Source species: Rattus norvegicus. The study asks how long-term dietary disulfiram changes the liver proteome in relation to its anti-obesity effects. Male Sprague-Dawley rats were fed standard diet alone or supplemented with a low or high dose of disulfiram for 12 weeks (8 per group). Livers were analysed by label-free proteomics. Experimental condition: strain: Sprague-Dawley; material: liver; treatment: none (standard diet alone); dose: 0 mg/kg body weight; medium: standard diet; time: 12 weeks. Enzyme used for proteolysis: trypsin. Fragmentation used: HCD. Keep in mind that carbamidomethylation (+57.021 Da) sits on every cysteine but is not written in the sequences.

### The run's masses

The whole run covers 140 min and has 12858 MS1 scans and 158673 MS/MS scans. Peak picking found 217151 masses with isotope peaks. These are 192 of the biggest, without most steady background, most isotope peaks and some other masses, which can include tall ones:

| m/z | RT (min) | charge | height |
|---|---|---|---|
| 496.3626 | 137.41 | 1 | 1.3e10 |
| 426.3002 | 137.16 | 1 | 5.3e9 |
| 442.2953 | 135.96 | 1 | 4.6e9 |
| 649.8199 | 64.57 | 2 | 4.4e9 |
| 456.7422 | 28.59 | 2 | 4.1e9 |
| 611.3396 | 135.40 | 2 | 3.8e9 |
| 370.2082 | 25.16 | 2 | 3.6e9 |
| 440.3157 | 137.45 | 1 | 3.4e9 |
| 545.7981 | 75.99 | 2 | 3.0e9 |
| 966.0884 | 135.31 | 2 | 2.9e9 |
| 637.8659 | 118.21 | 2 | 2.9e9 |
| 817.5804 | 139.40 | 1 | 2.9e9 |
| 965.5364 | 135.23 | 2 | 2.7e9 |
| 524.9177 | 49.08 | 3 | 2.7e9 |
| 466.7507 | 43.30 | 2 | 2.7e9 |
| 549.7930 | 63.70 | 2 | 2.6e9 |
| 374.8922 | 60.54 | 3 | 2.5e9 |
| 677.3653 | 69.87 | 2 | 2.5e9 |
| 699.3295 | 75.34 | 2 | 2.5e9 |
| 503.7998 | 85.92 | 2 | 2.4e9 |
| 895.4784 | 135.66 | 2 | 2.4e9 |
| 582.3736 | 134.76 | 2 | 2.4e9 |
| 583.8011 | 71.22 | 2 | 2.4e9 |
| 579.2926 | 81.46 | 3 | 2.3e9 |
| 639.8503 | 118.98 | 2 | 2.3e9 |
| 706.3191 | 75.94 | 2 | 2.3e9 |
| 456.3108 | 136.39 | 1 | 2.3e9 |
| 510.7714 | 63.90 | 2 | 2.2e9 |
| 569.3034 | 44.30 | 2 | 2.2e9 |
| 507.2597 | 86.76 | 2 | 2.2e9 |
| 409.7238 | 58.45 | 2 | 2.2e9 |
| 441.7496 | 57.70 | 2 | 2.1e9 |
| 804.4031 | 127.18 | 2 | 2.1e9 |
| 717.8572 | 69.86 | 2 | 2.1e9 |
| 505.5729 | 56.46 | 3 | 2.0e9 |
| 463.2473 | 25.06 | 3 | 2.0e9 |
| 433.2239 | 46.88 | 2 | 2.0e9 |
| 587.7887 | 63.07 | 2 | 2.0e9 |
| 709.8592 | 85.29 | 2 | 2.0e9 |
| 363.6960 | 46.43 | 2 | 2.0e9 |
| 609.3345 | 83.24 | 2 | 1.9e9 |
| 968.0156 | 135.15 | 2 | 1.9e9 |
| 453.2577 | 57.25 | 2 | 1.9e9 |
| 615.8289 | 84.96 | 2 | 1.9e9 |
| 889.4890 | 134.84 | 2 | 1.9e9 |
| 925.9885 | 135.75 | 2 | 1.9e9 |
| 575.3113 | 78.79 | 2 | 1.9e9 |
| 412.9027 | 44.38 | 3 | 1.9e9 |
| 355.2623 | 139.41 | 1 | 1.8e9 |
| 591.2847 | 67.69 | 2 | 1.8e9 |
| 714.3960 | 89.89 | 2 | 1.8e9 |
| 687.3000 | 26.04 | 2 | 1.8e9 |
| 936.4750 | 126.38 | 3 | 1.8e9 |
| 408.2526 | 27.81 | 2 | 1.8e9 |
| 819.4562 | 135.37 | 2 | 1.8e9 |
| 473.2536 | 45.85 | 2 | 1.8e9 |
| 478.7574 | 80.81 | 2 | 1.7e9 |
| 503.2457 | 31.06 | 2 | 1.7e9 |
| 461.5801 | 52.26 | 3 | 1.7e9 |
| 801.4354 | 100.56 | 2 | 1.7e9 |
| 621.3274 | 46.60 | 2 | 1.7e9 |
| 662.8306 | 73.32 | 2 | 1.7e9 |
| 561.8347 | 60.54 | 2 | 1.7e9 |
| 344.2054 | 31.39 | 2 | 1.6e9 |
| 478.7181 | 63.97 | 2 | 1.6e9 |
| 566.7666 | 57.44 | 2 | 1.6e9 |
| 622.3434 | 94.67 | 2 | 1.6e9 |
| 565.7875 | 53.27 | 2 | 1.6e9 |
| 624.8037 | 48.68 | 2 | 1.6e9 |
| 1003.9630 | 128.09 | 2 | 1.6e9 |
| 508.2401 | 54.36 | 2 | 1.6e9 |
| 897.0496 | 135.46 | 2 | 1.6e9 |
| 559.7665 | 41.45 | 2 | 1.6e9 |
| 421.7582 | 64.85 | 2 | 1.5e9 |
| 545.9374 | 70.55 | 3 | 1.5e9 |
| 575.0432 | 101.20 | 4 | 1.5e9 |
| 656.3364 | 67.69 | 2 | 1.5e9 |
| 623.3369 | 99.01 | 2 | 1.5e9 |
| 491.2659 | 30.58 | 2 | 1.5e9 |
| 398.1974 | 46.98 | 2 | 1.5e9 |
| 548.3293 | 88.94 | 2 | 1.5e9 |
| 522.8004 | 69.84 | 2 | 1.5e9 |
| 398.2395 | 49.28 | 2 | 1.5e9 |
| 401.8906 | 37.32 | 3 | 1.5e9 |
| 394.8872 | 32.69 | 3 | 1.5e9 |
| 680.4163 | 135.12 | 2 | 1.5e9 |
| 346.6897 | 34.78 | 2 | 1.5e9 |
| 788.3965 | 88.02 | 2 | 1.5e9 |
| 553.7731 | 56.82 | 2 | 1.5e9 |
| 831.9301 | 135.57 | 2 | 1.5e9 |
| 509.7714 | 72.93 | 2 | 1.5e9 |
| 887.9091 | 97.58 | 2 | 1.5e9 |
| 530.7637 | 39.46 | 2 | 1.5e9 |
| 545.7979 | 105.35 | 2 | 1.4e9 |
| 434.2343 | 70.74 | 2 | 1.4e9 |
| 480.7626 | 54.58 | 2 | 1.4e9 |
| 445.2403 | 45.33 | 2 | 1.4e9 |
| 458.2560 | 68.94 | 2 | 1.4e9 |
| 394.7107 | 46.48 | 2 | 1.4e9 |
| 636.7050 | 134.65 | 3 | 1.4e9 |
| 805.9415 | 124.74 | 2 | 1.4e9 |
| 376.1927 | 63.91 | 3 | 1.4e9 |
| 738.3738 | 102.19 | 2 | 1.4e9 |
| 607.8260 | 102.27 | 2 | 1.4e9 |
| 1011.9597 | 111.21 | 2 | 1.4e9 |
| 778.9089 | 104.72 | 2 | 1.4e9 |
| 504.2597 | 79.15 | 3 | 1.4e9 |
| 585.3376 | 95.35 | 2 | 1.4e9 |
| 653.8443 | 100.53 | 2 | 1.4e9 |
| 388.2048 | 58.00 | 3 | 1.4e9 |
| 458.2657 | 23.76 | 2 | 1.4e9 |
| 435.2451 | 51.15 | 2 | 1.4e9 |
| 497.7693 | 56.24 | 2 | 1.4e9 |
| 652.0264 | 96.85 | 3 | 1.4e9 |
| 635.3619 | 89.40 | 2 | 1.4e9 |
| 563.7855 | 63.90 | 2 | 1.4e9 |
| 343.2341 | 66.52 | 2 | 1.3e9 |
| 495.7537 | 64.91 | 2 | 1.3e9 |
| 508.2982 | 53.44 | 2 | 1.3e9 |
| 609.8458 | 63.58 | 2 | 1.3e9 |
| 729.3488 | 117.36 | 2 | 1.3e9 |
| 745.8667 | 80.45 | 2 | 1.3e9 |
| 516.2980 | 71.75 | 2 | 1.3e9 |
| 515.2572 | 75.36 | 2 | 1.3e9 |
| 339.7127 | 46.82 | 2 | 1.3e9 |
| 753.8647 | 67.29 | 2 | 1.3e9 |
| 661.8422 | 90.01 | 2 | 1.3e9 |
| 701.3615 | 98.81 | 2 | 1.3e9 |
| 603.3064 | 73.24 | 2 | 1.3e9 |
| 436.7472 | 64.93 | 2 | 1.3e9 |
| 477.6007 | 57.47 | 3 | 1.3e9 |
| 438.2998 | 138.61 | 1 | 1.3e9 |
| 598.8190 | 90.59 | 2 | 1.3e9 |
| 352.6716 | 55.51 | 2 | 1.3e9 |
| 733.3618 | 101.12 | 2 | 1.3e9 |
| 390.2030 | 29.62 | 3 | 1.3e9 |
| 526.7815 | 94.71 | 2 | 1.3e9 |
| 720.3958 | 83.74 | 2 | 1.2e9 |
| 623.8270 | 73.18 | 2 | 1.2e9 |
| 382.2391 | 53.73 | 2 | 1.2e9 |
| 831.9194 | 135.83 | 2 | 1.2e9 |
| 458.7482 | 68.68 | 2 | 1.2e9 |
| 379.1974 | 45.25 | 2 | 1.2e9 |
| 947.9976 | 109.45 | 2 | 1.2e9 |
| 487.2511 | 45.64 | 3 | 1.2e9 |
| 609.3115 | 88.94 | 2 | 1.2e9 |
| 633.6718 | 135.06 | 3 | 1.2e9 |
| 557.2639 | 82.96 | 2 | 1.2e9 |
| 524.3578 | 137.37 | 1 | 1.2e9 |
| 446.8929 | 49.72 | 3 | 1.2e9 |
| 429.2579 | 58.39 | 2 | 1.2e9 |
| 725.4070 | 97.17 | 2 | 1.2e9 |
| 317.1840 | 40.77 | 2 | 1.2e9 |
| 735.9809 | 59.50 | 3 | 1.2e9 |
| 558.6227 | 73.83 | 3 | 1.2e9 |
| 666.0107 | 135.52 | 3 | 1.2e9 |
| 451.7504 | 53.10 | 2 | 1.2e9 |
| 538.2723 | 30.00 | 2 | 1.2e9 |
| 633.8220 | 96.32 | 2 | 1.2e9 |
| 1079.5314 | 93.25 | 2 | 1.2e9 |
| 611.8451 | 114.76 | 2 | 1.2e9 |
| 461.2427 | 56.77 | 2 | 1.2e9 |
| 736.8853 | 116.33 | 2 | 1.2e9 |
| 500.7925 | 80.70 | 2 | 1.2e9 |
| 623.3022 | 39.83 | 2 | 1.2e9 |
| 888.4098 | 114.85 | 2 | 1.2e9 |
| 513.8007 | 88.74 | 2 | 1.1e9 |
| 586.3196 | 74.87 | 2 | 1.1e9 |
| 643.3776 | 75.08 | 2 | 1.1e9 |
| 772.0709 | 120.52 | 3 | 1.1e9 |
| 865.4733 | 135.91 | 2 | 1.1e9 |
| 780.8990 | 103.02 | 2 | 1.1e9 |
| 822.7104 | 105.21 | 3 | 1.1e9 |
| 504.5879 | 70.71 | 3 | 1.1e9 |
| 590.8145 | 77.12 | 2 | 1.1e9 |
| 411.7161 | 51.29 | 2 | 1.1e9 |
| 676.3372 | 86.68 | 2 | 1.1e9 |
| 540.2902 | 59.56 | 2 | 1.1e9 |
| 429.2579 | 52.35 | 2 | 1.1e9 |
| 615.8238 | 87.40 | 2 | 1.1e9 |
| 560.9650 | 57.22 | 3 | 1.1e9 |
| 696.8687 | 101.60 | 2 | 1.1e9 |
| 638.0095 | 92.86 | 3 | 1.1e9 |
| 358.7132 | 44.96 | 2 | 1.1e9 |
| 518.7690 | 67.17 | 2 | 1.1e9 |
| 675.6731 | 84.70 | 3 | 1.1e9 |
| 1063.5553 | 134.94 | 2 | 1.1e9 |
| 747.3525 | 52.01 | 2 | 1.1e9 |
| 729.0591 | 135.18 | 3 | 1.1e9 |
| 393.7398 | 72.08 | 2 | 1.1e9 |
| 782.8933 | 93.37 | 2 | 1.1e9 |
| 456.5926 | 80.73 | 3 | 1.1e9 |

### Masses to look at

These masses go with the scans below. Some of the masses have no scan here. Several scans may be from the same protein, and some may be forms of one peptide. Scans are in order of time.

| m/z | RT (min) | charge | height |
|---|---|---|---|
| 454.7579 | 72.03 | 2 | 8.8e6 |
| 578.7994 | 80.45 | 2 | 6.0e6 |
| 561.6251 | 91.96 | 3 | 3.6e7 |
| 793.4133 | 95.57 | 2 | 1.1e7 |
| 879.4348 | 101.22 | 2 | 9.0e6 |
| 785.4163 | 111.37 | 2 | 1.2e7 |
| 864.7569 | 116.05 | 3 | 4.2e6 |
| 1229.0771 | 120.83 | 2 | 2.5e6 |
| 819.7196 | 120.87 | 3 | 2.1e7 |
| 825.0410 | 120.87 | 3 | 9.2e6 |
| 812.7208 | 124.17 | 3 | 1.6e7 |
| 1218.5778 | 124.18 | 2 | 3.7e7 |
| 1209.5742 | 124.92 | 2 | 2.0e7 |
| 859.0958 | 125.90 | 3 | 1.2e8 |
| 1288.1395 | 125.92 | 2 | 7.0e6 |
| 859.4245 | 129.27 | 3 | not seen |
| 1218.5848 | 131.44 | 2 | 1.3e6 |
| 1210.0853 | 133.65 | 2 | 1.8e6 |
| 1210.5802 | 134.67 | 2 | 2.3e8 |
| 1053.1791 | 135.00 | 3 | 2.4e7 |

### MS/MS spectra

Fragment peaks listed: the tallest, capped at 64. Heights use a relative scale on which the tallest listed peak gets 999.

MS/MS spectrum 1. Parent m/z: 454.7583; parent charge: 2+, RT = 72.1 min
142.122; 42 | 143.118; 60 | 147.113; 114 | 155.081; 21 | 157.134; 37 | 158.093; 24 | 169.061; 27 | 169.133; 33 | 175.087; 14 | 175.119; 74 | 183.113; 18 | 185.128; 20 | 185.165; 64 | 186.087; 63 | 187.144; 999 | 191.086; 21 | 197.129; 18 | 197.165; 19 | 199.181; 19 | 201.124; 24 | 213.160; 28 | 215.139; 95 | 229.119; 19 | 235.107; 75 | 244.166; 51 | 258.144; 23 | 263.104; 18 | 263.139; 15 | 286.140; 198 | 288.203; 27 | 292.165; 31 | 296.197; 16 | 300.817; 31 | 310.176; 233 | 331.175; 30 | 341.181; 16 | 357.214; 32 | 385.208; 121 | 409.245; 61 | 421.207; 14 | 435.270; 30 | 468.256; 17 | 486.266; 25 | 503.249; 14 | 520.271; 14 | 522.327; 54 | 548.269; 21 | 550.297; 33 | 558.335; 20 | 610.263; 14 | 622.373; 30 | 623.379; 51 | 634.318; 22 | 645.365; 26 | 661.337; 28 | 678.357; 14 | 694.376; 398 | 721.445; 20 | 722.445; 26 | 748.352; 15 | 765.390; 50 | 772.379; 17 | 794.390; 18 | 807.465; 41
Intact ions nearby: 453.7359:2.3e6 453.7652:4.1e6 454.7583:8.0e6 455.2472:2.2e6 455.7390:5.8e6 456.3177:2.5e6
Peptide call: TLGDIVYK
Match confidence: firm
Protein: Fatty acid-binding protein, liver (Fabp1, P02692)
Ions assigned: y1+ (147.113); internal-IV-CO (185.165); a2+ (187.144); b2-H2O+ (197.129); internal-DI-CO (201.124); internal-IV (213.160); b2+ (215.139); internal-DI (229.119); a3+ (244.166); internal-VY (263.139); internal-LGD (286.140); y2-H2O+ (292.165); y2+ (310.176); internal-GDIV (385.208); y3+ (409.245); y4+ (522.327); y6+ (694.376); y7+ (807.465)

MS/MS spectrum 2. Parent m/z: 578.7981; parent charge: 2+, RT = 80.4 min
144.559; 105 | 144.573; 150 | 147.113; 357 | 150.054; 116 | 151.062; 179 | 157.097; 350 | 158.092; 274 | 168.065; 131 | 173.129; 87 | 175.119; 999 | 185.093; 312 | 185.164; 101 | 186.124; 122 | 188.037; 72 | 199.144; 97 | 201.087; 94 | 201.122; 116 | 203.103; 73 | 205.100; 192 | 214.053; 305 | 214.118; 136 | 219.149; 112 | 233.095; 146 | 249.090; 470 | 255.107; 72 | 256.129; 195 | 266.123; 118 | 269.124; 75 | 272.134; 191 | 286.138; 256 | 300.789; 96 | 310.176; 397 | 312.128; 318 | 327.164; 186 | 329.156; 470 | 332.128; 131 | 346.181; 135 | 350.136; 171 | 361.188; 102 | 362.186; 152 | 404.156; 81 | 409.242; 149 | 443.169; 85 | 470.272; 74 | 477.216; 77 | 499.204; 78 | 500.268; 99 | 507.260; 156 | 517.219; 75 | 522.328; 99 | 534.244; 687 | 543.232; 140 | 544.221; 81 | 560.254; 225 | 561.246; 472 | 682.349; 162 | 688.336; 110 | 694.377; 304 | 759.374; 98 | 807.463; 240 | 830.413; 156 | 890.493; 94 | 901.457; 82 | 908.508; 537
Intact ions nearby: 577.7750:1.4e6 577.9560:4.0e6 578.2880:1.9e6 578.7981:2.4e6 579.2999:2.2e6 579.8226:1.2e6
Against scan 1, this peptide measures about 248.08 Da heavier. The peaks in common include that scan's y1+, y2+, y3+, y4+, y6+ and y7+.
Peptide call: TM[+15.9949]TLGDIVYK
Match confidence: firm
Protein: Fatty acid-binding protein, liver (Fabp1, P02692)
Ions assigned: y1+ (147.113); b2-CH4SO+ (185.093); b2+ (249.090); b3-CH4SO+ (286.138); y2+ (310.176); b3-H2O+ (332.128); b3+ (350.136); y3+ (409.242); y4+ (522.328); y6+ (694.377); y7+ (807.463); y8-H2O+ (890.493); y8+ (908.508)

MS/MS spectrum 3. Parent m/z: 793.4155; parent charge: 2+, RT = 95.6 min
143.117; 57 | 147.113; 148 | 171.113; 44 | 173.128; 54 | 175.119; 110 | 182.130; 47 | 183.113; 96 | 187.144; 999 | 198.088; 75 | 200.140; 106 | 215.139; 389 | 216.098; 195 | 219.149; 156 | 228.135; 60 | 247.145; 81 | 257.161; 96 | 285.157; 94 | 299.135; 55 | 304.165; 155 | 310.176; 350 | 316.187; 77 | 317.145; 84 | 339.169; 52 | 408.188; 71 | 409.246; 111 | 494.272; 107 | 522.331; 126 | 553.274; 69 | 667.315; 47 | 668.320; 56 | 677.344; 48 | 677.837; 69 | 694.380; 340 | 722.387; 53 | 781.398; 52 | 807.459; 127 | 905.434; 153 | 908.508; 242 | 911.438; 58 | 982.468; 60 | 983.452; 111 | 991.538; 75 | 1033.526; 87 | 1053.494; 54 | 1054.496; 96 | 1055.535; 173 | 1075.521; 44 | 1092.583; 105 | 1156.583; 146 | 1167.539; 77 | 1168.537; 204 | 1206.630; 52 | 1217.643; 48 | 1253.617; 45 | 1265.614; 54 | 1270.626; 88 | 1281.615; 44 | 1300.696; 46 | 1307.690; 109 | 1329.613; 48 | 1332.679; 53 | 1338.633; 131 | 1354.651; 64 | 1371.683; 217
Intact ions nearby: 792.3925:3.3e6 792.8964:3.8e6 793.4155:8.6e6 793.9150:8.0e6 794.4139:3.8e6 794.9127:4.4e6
Against scan 2, this peptide measures about 429.23 Da heavier. Shared peaks include that scan's y1+, y2+, y3+, y4+, y6+, y7+ and y8+.
Peptide call: TITNTM[+15.9949]TLGDIVYK
Match confidence: firm
Protein: Fatty acid-binding protein, liver (Fabp1, P02692)
Ions assigned: internal-LG-CO (143.117); y1+ (147.113); internal-LG (171.113); a2+ (187.144); internal-TN-H2O (198.088); b2+ (215.139); internal-TN (216.098); internal-TNT-H2O (299.135); y2+ (310.176); b3+ (316.187); internal-TNT (317.145); y3+ (409.246); y4+ (522.331); y6-NH3+ (677.344); y12-NH3++ (677.837); y6+ (694.380); y7+ (807.459); y8+ (908.508); y9+ (1055.535); y10+ (1156.583); y11-CH4SO+ (1206.630); y11-NH3+ (1253.617); y11+ (1270.626); y12-CH4SO+ (1307.690); y12-NH3+ (1354.651); y12+ (1371.683)

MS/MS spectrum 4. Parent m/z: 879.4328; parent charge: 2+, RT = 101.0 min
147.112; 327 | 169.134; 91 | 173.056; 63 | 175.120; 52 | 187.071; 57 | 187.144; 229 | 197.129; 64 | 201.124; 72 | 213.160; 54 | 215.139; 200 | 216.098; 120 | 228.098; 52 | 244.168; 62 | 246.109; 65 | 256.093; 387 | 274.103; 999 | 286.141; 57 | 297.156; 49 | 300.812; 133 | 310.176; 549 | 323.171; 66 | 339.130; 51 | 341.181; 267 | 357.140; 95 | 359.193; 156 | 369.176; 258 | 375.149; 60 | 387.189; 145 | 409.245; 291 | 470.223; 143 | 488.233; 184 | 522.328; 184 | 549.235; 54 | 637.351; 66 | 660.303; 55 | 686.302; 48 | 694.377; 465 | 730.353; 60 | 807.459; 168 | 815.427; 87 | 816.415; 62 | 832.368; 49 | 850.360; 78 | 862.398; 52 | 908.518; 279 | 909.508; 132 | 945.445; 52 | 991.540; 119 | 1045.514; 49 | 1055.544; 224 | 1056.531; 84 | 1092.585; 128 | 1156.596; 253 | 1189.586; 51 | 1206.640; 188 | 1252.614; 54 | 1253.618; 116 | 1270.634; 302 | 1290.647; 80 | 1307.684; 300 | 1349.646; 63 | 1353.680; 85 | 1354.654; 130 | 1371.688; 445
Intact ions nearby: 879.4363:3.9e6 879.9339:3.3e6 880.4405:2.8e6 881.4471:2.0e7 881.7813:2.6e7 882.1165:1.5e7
Compared with scan 3, this peptide measures about 172.03 Da heavier. The peaks in common include that scan's y4+, y6+, y7+, y8+, y9+, y10+, y11+ and y12+. Moved by the same mass: that scan's b3+ to 488.233 (b5+ here).
Peptide call: GDTITNTM[+15.9949]TLGDIVYK
Match confidence: firm
Protein: Fatty acid-binding protein, liver (Fabp1, P02692)
Ions assigned: y1+ (147.112); b2+ (173.056); internal-TI-CO (187.144); internal-TI-H2O (197.129); internal-IV (213.160); internal-TI (215.139); internal-TN (216.098); a3+ (246.109); b3-H2O+ (256.093); b3+ (274.103); internal-LGD (286.141); y2+ (310.176); a4+ (359.193); b4-H2O+ (369.176); b4+ (387.189); y3+ (409.245); b5-H2O+ (470.223); b5+ (488.233); y4+ (522.328); y5+ (637.351); b7-NH3+ (686.302); y6+ (694.377); y7+ (807.459); b8+ (850.360); y8+ (908.518); y9-CH4SO+ (991.540); y9+ (1055.544); y10+ (1156.596); y11-CH4SO+ (1206.640); y11-H2O+ (1252.614); y11-NH3+ (1253.618); y11+ (1270.634); y12-CH4SO+ (1307.684); y12-H2O+ (1353.680); y12-NH3+ (1354.654); y12+ (1371.688)

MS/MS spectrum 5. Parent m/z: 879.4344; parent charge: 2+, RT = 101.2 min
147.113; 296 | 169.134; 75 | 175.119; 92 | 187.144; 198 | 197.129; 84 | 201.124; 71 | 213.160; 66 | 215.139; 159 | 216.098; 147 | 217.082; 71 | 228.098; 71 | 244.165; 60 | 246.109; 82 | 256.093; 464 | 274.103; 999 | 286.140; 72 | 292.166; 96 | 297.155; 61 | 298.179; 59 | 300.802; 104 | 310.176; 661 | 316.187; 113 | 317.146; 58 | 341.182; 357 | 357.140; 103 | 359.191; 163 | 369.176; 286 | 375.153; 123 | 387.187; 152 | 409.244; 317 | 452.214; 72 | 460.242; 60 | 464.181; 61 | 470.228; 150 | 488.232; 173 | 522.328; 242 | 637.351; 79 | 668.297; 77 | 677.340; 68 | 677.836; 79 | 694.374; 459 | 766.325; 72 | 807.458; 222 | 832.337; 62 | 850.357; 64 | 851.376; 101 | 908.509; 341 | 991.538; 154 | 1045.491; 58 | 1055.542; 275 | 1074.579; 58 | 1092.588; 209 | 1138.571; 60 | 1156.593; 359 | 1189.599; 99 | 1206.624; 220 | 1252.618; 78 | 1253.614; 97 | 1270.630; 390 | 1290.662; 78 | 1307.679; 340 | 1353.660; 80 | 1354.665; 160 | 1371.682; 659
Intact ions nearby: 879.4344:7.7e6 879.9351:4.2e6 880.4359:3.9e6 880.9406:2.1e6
The same precursor as scan 4 and at about the same time. The peaks in common include scan 4's y5+, y6+, y7+, y8+, y9+, y10+, y11+ and y12+.
Peptide call: GDTITNTM[+15.9949]TLGDIVYK
Match confidence: firm
Protein: Fatty acid-binding protein, liver (Fabp1, P02692)
Ions assigned: y1+ (147.113); internal-TI-CO (187.144); internal-TI-H2O (197.129); internal-IV (213.160); internal-TI (215.139); internal-TN (216.098); internal-DT (217.082); a3+ (246.109); b3-H2O+ (256.093); b3+ (274.103); internal-LGD (286.140); y2-H2O+ (292.166); y2+ (310.176); internal-TIT (316.187); internal-TNT (317.146); a4+ (359.191); b4-H2O+ (369.176); b4+ (387.187); y3+ (409.244); a5+ (460.242); internal-TNTM[+15.9949] (464.181); b5-H2O+ (470.228); b5+ (488.232); y4+ (522.328); y5+ (637.351); y12-NH3++ (677.836); y6+ (694.374); y7+ (807.458); b8+ (850.357); y8+ (908.509); y9-CH4SO+ (991.538); y9+ (1055.542); y10-CH4SO+ (1092.588); y10-H2O+ (1138.571); y10+ (1156.593); y11-H2O+ (1252.618); y11-NH3+ (1253.614); y11+ (1270.630); y12-CH4SO+ (1307.679); y12-H2O+ (1353.660); y12-NH3+ (1354.665); y12+ (1371.682)

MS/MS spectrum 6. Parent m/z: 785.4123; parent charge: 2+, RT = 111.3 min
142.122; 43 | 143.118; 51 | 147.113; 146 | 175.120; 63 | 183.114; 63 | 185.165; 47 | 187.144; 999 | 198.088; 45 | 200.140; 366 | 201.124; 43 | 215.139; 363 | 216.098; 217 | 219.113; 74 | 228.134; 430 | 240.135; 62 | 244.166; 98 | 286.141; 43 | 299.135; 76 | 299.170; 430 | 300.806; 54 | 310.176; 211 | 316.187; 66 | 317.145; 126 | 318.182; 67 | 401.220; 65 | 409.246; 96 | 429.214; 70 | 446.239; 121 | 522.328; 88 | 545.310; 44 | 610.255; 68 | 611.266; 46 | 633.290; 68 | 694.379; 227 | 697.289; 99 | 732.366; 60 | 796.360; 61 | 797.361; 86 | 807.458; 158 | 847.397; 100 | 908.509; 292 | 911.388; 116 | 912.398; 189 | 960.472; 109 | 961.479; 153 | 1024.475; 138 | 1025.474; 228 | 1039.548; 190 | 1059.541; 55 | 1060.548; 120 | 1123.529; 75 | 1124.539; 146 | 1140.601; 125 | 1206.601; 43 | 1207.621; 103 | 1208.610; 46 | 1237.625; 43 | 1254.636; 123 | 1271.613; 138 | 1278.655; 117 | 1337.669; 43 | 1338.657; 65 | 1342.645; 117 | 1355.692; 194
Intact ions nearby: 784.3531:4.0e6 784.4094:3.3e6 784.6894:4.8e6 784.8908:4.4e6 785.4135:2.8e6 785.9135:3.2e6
Relative to scan 3, the neutral mass is about 16.01 Da lighter. Shared peaks include scan 3's b3+, y1+, y2+, y3+, y4+, y6+, y7+ and y8+. Shifted by that mass: that scan's y9+ to 1039.548, y10+ to 1140.601, y11+ to 1254.636, y12+ to 1355.692.
Peptide call: TITNTMTLGDIVYK
Match confidence: firm
Protein: Fatty acid-binding protein, liver (Fabp1, P02692)
Ions assigned: y1+ (147.113); a2+ (187.144); internal-TN-H2O (198.088); b2+ (215.139); internal-TN (216.098); internal-LGD (286.141); internal-TNT-H2O (299.135); y2+ (310.176); b3+ (316.187); internal-TNT (317.145); y3+ (409.246); y8-NH3++ (446.239); y4+ (522.328); y6+ (694.379); y7+ (807.458); y8+ (908.509); y9+ (1039.548); y10+ (1140.601); y11-NH3+ (1237.625); y11+ (1254.636); y12-H2O+ (1337.669); y12-NH3+ (1338.657); y12+ (1355.692)

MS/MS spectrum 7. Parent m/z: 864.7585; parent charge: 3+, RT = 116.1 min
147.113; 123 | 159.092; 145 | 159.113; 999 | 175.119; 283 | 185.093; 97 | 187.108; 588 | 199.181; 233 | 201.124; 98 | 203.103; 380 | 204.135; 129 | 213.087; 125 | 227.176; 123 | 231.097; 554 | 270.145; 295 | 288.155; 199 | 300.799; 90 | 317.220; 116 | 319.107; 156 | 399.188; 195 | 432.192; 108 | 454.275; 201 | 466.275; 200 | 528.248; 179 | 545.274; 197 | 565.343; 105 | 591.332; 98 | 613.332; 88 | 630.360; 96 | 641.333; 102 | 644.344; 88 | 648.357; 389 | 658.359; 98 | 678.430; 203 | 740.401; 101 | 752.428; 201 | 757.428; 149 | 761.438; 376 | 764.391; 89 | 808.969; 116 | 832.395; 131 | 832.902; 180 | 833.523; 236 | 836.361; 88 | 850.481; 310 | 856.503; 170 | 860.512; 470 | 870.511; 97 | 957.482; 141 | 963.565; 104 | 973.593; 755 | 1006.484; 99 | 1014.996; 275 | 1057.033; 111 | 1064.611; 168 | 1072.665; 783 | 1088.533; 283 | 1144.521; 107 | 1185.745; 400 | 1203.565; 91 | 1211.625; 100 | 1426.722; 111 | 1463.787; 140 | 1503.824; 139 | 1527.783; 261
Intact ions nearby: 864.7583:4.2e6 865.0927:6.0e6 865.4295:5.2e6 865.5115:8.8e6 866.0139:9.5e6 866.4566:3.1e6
Peptide call: SVTEFN[+0.9840]GDTITNTM[+15.9949]TLGDIVYKR
Match confidence: firm
Protein: Fatty acid-binding protein, liver (Fabp1, P02692)
Ions assigned: a2+ (159.113); y1+ (175.119); b2+ (187.108); b3-H2O+ (270.145); b3+ (288.155); b4-H2O+ (399.188); y3+ (466.275); y4+ (565.343); y5+ (678.430); y13++ (764.391); y7+ (850.481); y17++ (957.482); y8+ (963.565); y18-NH3++ (1006.484); y18++ (1014.996); y9+ (1064.611); y19++ (1088.533); y20-NH3++ (1144.521); y21++ (1203.565); y10+ (1211.625); y12+ (1426.722); y13-CH4SO+ (1463.787); y13+ (1527.783)

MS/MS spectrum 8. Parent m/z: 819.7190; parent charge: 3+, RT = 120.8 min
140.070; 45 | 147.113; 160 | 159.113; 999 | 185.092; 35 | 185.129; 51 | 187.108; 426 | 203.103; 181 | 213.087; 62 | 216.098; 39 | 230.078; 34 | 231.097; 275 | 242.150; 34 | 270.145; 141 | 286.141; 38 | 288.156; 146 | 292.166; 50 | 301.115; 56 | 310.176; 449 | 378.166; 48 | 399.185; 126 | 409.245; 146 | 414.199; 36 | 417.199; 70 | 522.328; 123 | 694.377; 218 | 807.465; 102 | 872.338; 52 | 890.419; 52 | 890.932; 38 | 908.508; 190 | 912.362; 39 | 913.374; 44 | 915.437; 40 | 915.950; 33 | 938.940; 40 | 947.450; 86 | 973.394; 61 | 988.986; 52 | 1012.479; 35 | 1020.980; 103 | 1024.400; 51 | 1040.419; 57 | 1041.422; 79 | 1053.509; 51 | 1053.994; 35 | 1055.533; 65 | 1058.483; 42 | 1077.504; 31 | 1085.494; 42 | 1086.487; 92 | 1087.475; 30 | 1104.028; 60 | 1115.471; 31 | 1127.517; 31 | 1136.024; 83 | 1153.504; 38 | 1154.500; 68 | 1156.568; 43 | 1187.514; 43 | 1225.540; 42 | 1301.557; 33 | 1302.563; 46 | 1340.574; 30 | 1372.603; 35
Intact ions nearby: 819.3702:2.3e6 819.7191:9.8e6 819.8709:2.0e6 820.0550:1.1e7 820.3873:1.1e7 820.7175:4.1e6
Against scan 5, the neutral mass is about 699.28 Da heavier. Recurring here: scan 5's y1+, y2+, y3+, y4+, y6+, y7+, y8+ and y9+. Shifted by that mass: scan 5's b3+ to 973.394 (b9+ here), b4+ to 1086.487 (b10+ here), b5+ to 1187.514 (b11+ here).
Peptide call: SVTEFNGDTITNTM[+15.9949]TLGDIVYK with a sodium ion in place of a proton (+21.982 Da) (unlocalised)
Match confidence: good
Protein: Fatty acid-binding protein, liver (Fabp1, P02692)
Ions assigned: y1+ (147.113); a2+ (159.113); b2+ (187.108); internal-TE-CO (203.103); internal-TE-H2O (213.087); internal-TN (216.098); internal-TE (231.097); b3-H2O+ (270.145); internal-LGD (286.141); b3+ (288.156); y2-H2O+ (292.166); y2+ (310.176); internal-TEF (378.166); b4-H2O+ (399.185); y3+ (409.245); b4+ (417.199); y4+ (522.328); y6+ (694.377); y7+ (807.465); b8+ (872.338); y16++ (890.419); y8+ (908.508); y17-NH3++ (938.940); y17++ (947.450); b9+ (973.394); y18-CH4SO++ (988.986); y18-NH3++ (1012.479); y18++ (1020.980); y19-CH4SO++ (1053.509); y9+ (1055.533); y19++ (1085.494); b10+ (1086.487); y20-CH4SO++ (1104.028); y20-NH3++ (1127.517); y20++ (1136.024); b11+ (1187.514); b12+ (1301.557); b12+ iso1 (1302.563)

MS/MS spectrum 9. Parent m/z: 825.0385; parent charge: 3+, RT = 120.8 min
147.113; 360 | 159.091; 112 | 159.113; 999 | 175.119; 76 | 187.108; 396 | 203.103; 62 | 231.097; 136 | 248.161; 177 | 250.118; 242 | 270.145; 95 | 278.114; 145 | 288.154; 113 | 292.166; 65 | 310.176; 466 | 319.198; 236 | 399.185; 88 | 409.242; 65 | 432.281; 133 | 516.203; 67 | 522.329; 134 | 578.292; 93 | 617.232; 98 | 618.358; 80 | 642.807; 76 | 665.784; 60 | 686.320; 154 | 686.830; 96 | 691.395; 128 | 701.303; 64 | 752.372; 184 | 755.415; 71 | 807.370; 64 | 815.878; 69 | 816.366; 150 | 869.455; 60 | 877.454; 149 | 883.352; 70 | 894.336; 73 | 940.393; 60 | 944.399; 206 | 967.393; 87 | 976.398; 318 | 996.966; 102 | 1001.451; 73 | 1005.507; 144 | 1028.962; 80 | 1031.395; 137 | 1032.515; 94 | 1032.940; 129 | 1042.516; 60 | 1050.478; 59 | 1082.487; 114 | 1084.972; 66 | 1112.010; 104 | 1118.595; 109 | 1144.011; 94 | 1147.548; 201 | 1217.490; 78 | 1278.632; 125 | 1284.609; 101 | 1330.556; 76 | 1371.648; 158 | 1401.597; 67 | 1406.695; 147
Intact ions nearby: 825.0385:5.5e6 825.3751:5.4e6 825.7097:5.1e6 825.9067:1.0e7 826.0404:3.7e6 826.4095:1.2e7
Peptide call: SVTEFNGDTITNTM[+15.9949]TLGDIVYK + a calcium ion in place of two protons (+37.947 Da) (site open)
Match confidence: tentative
Protein: Fatty acid-binding protein, liver (Fabp1, P02692), if the peptide is right
Ions assigned: y1+ (147.113); a2+ (159.113); b2+ (187.108); b3-H2O+ (270.145); b3+ (288.154); y2-H2O+ (292.166); y2+ (310.176); b4-H2O+ (399.185); y3+ (409.242); y4+ (522.329); y18-CH4SO++ (996.966); y18++ (1028.962); y19-NH3++ (1084.972); y20-CH4SO++ (1112.010); y20++ (1144.011)

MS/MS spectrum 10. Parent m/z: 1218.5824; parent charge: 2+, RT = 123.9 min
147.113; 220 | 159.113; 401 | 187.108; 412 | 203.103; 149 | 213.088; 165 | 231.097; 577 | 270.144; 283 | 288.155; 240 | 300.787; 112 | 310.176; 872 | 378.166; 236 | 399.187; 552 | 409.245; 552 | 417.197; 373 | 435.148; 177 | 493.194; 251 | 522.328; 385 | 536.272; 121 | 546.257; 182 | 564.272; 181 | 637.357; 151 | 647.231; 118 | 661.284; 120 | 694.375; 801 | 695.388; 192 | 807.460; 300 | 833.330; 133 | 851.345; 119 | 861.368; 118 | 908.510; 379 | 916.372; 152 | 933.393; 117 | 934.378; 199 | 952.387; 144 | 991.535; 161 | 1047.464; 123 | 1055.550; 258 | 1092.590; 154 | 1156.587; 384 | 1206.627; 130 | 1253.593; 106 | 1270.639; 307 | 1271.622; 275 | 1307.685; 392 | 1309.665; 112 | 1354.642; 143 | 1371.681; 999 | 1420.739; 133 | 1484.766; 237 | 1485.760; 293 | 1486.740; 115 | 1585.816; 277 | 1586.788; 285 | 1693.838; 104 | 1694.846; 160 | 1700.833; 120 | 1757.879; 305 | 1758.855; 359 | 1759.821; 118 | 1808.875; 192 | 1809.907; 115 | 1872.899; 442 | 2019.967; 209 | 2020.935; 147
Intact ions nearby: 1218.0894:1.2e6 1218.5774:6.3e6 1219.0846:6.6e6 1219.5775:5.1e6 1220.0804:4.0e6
Compared with scan 7, this peptide measures about 156.10 Da lighter. The peaks in common include that scan's b2+ and b3+. Shifted by that mass: scan 7's y3+ to 310.176 (y2+ here), y4+ to 409.245 (y3+ here), y5+ to 522.328 (y4+ here), y7+ to 694.375 (y6+ here), y8+ to 807.460 (y7+ here).
Peptide call: SVTEFN[+0.9840]GDTITNTM[+15.9949]TLGDIVYK
Match confidence: good
Protein: Fatty acid-binding protein, liver (Fabp1, P02692)
Ions assigned: y1+ (147.113); a2+ (159.113); b2+ (187.108); internal-TE-CO (203.103); internal-TE-H2O (213.088); internal-TE (231.097); b3-H2O+ (270.144); b3+ (288.155); y2+ (310.176); internal-TEF (378.166); b4-H2O+ (399.187); y3+ (409.245); b4+ (417.197); internal-FN[+0.9840]GD (435.148); internal-TEFN[+0.9840] (493.194); y4+ (522.328); a5+ (536.272); b5-H2O+ (546.257); b5+ (564.272); y5+ (637.357); b6-H2O+ (661.284); y6+ (694.375); y7+ (807.460); b8-H2O+ (833.330); b8+ (851.345); y8+ (908.510); b9-H2O+ (934.378); b9+ (952.387); b10-H2O+ (1047.464); y9+ (1055.550); y10-CH4SO+ (1092.590); y10+ (1156.587); y11-NH3+ (1253.593); y11+ (1270.639); y12-CH4SO+ (1307.685); y12-NH3+ (1354.642); y12+ (1371.681); y13+ (1484.766); y13+ iso1 (1485.760); y14+ (1585.816); y15+ (1700.833); y16+ (1757.879); y17+ (1872.899); y18+ (2019.967)

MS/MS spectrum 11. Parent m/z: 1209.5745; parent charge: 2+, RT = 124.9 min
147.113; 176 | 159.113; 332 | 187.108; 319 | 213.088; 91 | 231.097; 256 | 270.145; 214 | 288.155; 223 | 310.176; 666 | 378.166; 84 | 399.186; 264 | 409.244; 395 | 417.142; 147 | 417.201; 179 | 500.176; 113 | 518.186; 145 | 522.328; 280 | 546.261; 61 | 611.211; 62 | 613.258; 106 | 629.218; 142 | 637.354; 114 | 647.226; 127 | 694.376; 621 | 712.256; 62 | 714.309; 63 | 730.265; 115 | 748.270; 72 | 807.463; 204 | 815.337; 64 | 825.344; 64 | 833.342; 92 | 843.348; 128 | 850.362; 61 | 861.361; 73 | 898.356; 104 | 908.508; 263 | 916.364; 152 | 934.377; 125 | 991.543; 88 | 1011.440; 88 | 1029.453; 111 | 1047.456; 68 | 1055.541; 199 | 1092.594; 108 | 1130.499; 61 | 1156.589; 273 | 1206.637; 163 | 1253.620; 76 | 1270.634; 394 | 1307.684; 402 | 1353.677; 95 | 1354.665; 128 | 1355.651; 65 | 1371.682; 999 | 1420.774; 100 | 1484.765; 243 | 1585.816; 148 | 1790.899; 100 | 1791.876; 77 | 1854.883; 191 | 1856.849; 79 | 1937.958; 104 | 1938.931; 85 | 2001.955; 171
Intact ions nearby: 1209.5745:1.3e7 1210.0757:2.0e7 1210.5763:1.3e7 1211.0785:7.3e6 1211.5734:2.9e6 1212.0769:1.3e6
Against scan 10, this peptide measures about 18.02 Da lighter. Shared peaks include scan 10's y7+, y8+, y9+, y10+, y11+, y12+, y13+ and y14+. Moved by the same mass: scan 10's b9+ to 934.377, y17+ to 1854.883, y18+ to 2001.955.
Peptide call: SVTEFN[-17.0265]GDTITNTM[+15.9949]TLGDIVYK
Match confidence: fair
Protein: Fatty acid-binding protein, liver (Fabp1, P02692), if the peptide is right
Ions assigned: y1+ (147.113); a2+ (159.113); b2+ (187.108); internal-TE-H2O (213.088); internal-TE (231.097); b3-H2O+ (270.145); b3+ (288.155); y2+ (310.176); internal-TEF (378.166); b4-H2O+ (399.186); y3+ (409.244); internal-FN[-17.0265]GD (417.142); b4+ (417.201); y4+ (522.328); b5-H2O+ (546.261); y5+ (637.354); y6+ (694.376); y7+ (807.463); y8+ (908.508); b9-H2O+ (916.364); b9+ (934.377); y9-CH4SO+ (991.543); b10-H2O+ (1029.453); b10+ (1047.456); y9+ (1055.541); y10-CH4SO+ (1092.594); b11-H2O+ (1130.499); y10+ (1156.589); y11-CH4SO+ (1206.637); y11+ (1270.634); y12-CH4SO+ (1307.684); y12-H2O+ (1353.677); y12-NH3+ (1354.665); y12+ (1371.682); y13-CH4SO+ (1420.774); y13+ (1484.765); y14+ (1585.816); y17+ (1854.883); y18-CH4SO+ (1937.958); y18+ (2001.955)

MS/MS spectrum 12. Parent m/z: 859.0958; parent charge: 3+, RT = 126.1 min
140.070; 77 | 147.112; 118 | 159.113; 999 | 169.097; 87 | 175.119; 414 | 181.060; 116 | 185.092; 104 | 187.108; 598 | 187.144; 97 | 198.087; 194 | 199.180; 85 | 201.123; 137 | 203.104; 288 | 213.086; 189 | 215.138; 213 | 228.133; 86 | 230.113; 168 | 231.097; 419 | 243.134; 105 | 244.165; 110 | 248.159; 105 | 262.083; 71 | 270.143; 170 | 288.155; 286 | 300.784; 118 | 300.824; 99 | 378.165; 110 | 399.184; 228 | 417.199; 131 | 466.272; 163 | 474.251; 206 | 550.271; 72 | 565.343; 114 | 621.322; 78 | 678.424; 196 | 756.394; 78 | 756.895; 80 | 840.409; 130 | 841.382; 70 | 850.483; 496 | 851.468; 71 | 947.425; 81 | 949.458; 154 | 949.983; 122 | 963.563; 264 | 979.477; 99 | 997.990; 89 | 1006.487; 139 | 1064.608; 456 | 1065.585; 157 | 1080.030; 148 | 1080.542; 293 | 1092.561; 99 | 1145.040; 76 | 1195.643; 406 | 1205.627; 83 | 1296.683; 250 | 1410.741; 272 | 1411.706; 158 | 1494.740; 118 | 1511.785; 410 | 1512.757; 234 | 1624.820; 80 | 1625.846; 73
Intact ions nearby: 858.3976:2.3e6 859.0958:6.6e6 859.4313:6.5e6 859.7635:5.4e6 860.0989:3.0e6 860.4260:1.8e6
Relative to scan 7, this peptide measures about 16.99 Da lighter. Recurring here: scan 7's b3+, y1+, y3+, y4+, y5+, y7+, y8+ and y9+. Moved by the same mass, divided by the ion's charge: scan 7's y19++ to 1080.030.
Peptide call: SVTEFNGDTITNTMTLGDIVYKR
Match confidence: firm
Protein: Fatty acid-binding protein, liver (Fabp1, P02692)
Ions assigned: a2+ (159.113); b2-H2O+ (169.097); y1+ (175.119); b2+ (187.108); internal-TI-CO (187.144); internal-VT (201.123); internal-TE-CO (203.104); internal-TE-H2O (213.086); internal-TI (215.138); internal-TE (231.097); b3-H2O+ (270.143); b3+ (288.155); internal-TEF (378.165); b4-H2O+ (399.184); b4+ (417.199); y3+ (466.272); y4+ (565.343); y5+ (678.424); y13++ (756.394); y13++ iso1 (756.895); y7+ (850.483); y8+ (963.563); y18-NH3++ (997.990); y9+ (1064.608); y19++ (1080.030); y10+ (1195.643); y11+ (1296.683); y12+ (1410.741); y13-NH3+ (1494.740); y13+ (1511.785)

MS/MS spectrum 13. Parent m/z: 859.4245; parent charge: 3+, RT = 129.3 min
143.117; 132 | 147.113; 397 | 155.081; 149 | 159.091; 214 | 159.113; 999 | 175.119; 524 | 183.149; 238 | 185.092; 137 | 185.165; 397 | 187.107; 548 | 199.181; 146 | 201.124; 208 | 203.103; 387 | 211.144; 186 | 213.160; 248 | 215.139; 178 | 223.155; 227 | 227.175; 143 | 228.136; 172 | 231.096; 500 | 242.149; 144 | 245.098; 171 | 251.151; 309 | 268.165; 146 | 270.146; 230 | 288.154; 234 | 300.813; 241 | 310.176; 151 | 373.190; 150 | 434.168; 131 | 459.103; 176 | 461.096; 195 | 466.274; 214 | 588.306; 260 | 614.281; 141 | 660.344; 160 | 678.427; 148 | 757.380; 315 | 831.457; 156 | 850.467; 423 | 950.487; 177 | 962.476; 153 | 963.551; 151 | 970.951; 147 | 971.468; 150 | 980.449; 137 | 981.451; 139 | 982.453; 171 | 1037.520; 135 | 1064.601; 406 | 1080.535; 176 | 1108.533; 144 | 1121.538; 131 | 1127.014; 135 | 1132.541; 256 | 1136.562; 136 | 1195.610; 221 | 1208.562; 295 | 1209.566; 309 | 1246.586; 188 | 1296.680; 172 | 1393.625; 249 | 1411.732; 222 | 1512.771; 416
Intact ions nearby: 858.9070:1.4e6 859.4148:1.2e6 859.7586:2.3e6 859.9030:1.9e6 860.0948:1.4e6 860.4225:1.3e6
Compared with scan 12, this peptide measures about 0.99 Da heavier. Shared peaks include that scan's b3+, y1+, y3+, y5+, y7+, y8+, y9+ and y11+. Shifted by that mass, divided by the ion's charge: that scan's y12+ to 1411.732, y13+ to 1512.771, y19++ to 1080.535.
Peptide call: SVTEFNGDTITN[+0.9840]TMTLGDIVYKR
Match confidence: good
Protein: Fatty acid-binding protein, liver (Fabp1, P02692)
Ions assigned: a2+ (159.113); y1+ (175.119); b2+ (187.107); b3-H2O+ (270.146); b3+ (288.154); internal-FNGD (434.168); y3+ (466.274); y5+ (678.427); y7+ (850.467); y8+ (963.551); y9+ (1064.601); y19++ (1080.535); y20-NH3++ (1136.562); y11+ (1296.680); y12+ (1411.732); y13+ (1512.771)

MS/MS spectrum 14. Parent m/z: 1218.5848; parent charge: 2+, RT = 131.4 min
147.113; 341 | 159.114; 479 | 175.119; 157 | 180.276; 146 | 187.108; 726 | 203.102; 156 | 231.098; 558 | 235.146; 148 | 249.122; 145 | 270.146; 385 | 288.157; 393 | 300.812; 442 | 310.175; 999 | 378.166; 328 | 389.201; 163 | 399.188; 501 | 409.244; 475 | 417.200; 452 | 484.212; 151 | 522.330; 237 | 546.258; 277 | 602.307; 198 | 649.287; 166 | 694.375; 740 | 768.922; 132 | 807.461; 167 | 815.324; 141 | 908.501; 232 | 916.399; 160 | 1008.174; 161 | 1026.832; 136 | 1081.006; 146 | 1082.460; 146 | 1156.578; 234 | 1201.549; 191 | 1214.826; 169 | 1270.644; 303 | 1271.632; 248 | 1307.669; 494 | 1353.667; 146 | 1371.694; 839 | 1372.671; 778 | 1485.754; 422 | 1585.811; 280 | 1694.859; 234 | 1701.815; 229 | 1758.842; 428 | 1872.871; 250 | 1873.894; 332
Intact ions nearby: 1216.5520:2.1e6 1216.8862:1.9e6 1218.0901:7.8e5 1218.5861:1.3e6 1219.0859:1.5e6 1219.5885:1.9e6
The same precursor as scan 10, but 8 min later. A modification may sit on another residue here, which would move the fragments between the two sites. Recurring here: that scan's y2+, y3+, y4+, y6+, y7+, y8+, y10+ and y17+.
Peptide call: SVTEFNGDTITN[+0.9840]TM[+15.9949]TLGDIVYK
Match confidence: good
Protein: Fatty acid-binding protein, liver (Fabp1, P02692)
Ions assigned: y1+ (147.113); a2+ (159.114); b2+ (187.108); internal-TE-CO (203.102); internal-TE (231.098); b3-H2O+ (270.146); b3+ (288.157); y2+ (310.175); internal-TEF (378.166); a4+ (389.201); b4-H2O+ (399.188); y3+ (409.244); b4+ (417.200); y4+ (522.330); b5-H2O+ (546.258); y6+ (694.375); y7+ (807.461); y8+ (908.501); y10+ (1156.578); y11+ (1271.632); y12+ (1372.671); y13+ (1485.754); y16-CH4SO+ (1694.859); y15+ (1701.815); y16+ (1758.842); y17+ (1872.871)

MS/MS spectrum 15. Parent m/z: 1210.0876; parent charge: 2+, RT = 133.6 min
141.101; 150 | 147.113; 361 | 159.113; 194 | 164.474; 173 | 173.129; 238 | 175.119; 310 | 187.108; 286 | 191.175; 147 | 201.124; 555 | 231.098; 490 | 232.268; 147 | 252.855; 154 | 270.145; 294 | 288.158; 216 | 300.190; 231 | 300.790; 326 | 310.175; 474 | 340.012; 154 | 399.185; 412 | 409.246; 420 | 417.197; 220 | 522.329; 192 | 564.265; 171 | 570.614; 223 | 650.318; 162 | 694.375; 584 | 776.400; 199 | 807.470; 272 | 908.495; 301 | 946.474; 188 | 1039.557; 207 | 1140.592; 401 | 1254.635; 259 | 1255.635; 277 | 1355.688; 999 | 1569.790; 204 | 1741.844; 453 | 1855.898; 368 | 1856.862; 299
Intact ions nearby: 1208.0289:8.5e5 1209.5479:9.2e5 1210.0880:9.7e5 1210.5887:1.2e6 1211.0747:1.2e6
Against scan 12, the neutral mass is about 156.10 Da lighter. Shared peaks include scan 12's b2+, b3+ and b4+. Shifted by that mass: that scan's y3+ to 310.175 (y2+ here), y4+ to 409.246 (y3+ here), y5+ to 522.329 (y4+ here), y7+ to 694.375 (y6+ here), y8+ to 807.470 (y7+ here).
Peptide call: SVTEFNGDTITNTMTLGDIVYK
Match confidence: firm
Protein: Fatty acid-binding protein, liver (Fabp1, P02692)
Ions assigned: y1+ (147.113); a2+ (159.113); internal-VT-CO (173.129); b2+ (187.108); internal-VT (201.124); internal-TE (231.098); b3-H2O+ (270.145); b3+ (288.158); y2+ (310.175); b4-H2O+ (399.185); y3+ (409.246); b4+ (417.197); y4+ (522.329); b5+ (564.265); y6+ (694.375); y14-H2O++ (776.400); y7+ (807.470); y8+ (908.495); y9+ (1039.557); y10+ (1140.592); y11+ (1254.635); y11+ iso1 (1255.635); y12+ (1355.688); y14+ (1569.790); y16+ (1741.844); y17+ (1855.898)

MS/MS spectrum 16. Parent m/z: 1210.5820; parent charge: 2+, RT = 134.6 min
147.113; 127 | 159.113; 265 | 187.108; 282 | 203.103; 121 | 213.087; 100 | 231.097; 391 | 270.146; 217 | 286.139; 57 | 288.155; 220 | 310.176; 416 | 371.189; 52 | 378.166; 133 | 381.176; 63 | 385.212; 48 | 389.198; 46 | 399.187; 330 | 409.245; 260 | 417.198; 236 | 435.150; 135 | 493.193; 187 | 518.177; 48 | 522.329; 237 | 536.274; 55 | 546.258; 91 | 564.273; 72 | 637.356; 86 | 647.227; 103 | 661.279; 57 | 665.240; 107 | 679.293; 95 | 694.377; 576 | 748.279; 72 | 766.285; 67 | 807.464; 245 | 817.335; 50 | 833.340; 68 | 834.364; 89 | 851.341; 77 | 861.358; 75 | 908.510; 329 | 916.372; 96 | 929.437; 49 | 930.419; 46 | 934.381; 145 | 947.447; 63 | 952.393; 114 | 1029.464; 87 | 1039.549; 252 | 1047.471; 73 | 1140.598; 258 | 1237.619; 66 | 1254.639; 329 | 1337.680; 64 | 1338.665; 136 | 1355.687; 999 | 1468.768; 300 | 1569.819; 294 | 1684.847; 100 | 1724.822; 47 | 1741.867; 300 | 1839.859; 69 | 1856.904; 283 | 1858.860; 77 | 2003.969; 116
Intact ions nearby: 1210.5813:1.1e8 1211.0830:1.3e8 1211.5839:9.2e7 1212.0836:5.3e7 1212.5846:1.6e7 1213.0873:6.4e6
Relative to scan 15, this peptide measures about 0.99 Da heavier. Shared peaks include that scan's y7+, y8+, y9+, y10+, y11+, y12+, y14+ and y16+. Moved by the same mass: that scan's y17+ to 1856.904.
Peptide call: SVTEFN[+0.9840]GDTITNTMTLGDIVYK
Match confidence: firm
Protein: Fatty acid-binding protein, liver (Fabp1, P02692)
Ions assigned: y1+ (147.113); a2+ (159.113); b2+ (187.108); internal-TE-CO (203.103); internal-TE-H2O (213.087); internal-TE (231.097); b3-H2O+ (270.146); internal-LGD (286.139); b3+ (288.155); y2+ (310.176); internal-TEF (378.166); b4-H2O+ (399.187); y3+ (409.245); b4+ (417.198); internal-FN[+0.9840]GD (435.150); internal-TEFN[+0.9840] (493.193); y4+ (522.329); b5-H2O+ (546.258); y5+ (637.356); b6-H2O+ (661.279); b6+ (679.293); y6+ (694.377); y7+ (807.464); b8-H2O+ (833.340); b8+ (851.341); y8+ (908.510); b9-H2O+ (934.381); b9+ (952.393); y9+ (1039.549); b10-H2O+ (1047.471); y10+ (1140.598); y11-NH3+ (1237.619); y11+ (1254.639); y12-H2O+ (1337.680); y12-NH3+ (1338.665); y12+ (1355.687); y13+ (1468.768); y14+ (1569.819); y15+ (1684.847); y16+ (1741.867); y17-NH3+ (1839.859); y17+ (1856.904); y18+ (2003.969)

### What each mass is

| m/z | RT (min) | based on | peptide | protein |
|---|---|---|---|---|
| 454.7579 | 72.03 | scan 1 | TLGDIVYK | Fabp1 |
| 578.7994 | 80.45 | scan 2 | TM[+15.9949]TLGDIVYK | Fabp1 |
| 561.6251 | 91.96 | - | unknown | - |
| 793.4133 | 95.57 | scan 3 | TITNTM[+15.9949]TLGDIVYK | Fabp1 |
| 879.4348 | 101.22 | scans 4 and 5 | GDTITNTM[+15.9949]TLGDIVYK | Fabp1 |
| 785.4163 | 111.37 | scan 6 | TITNTMTLGDIVYK | Fabp1 |
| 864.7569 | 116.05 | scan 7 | SVTEFN[+0.9840]GDTITNTM[+15.9949]TLGDIVYKR | Fabp1 |
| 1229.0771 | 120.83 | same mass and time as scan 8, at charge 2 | SVTEFNGDTITNTM[+15.9949]TLGDIVYK with a sodium ion in place of a proton (+21.982 Da); the site is not settled | Fabp1 |
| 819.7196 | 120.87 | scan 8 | SVTEFNGDTITNTM[+15.9949]TLGDIVYK + a sodium ion in place of a proton (+21.982 Da) (site open) | Fabp1 |
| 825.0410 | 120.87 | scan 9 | SVTEFNGDTITNTM[+15.9949]TLGDIVYK, carrying a calcium ion in place of two protons (+37.947 Da) at an undetermined site (only a guess) | Fabp1, if the peptide is right |
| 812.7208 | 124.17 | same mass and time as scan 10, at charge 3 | SVTEFN[+0.9840]GDTITNTM[+15.9949]TLGDIVYK | Fabp1 |
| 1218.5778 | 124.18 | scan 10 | SVTEFN[+0.9840]GDTITNTM[+15.9949]TLGDIVYK | Fabp1 |
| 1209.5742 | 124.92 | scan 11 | SVTEFN[-17.0265]GDTITNTM[+15.9949]TLGDIVYK (uncertain) | Fabp1, if the peptide is right |
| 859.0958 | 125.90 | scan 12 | SVTEFNGDTITNTMTLGDIVYKR | Fabp1 |
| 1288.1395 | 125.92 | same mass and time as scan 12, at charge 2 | SVTEFNGDTITNTMTLGDIVYKR | Fabp1 |
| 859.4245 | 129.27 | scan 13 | SVTEFNGDTITN[+0.9840]TMTLGDIVYKR | Fabp1 |
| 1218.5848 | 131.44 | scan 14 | SVTEFNGDTITN[+0.9840]TM[+15.9949]TLGDIVYK | Fabp1 |
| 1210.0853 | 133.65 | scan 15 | SVTEFNGDTITNTMTLGDIVYK | Fabp1 |
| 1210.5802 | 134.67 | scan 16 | SVTEFN[+0.9840]GDTITNTMTLGDIVYK | Fabp1 |
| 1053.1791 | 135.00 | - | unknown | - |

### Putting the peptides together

- Scans 1, 2, 3, 4, 5, 6, 7, 8, 10, 12, 13, 14, 15 and 16: 6 peptides of Fatty acid-binding protein, liver (Fabp1, P02692). These scans cover residues 100-122 of its 127 residues. Scans 9 and 11 may belong here too.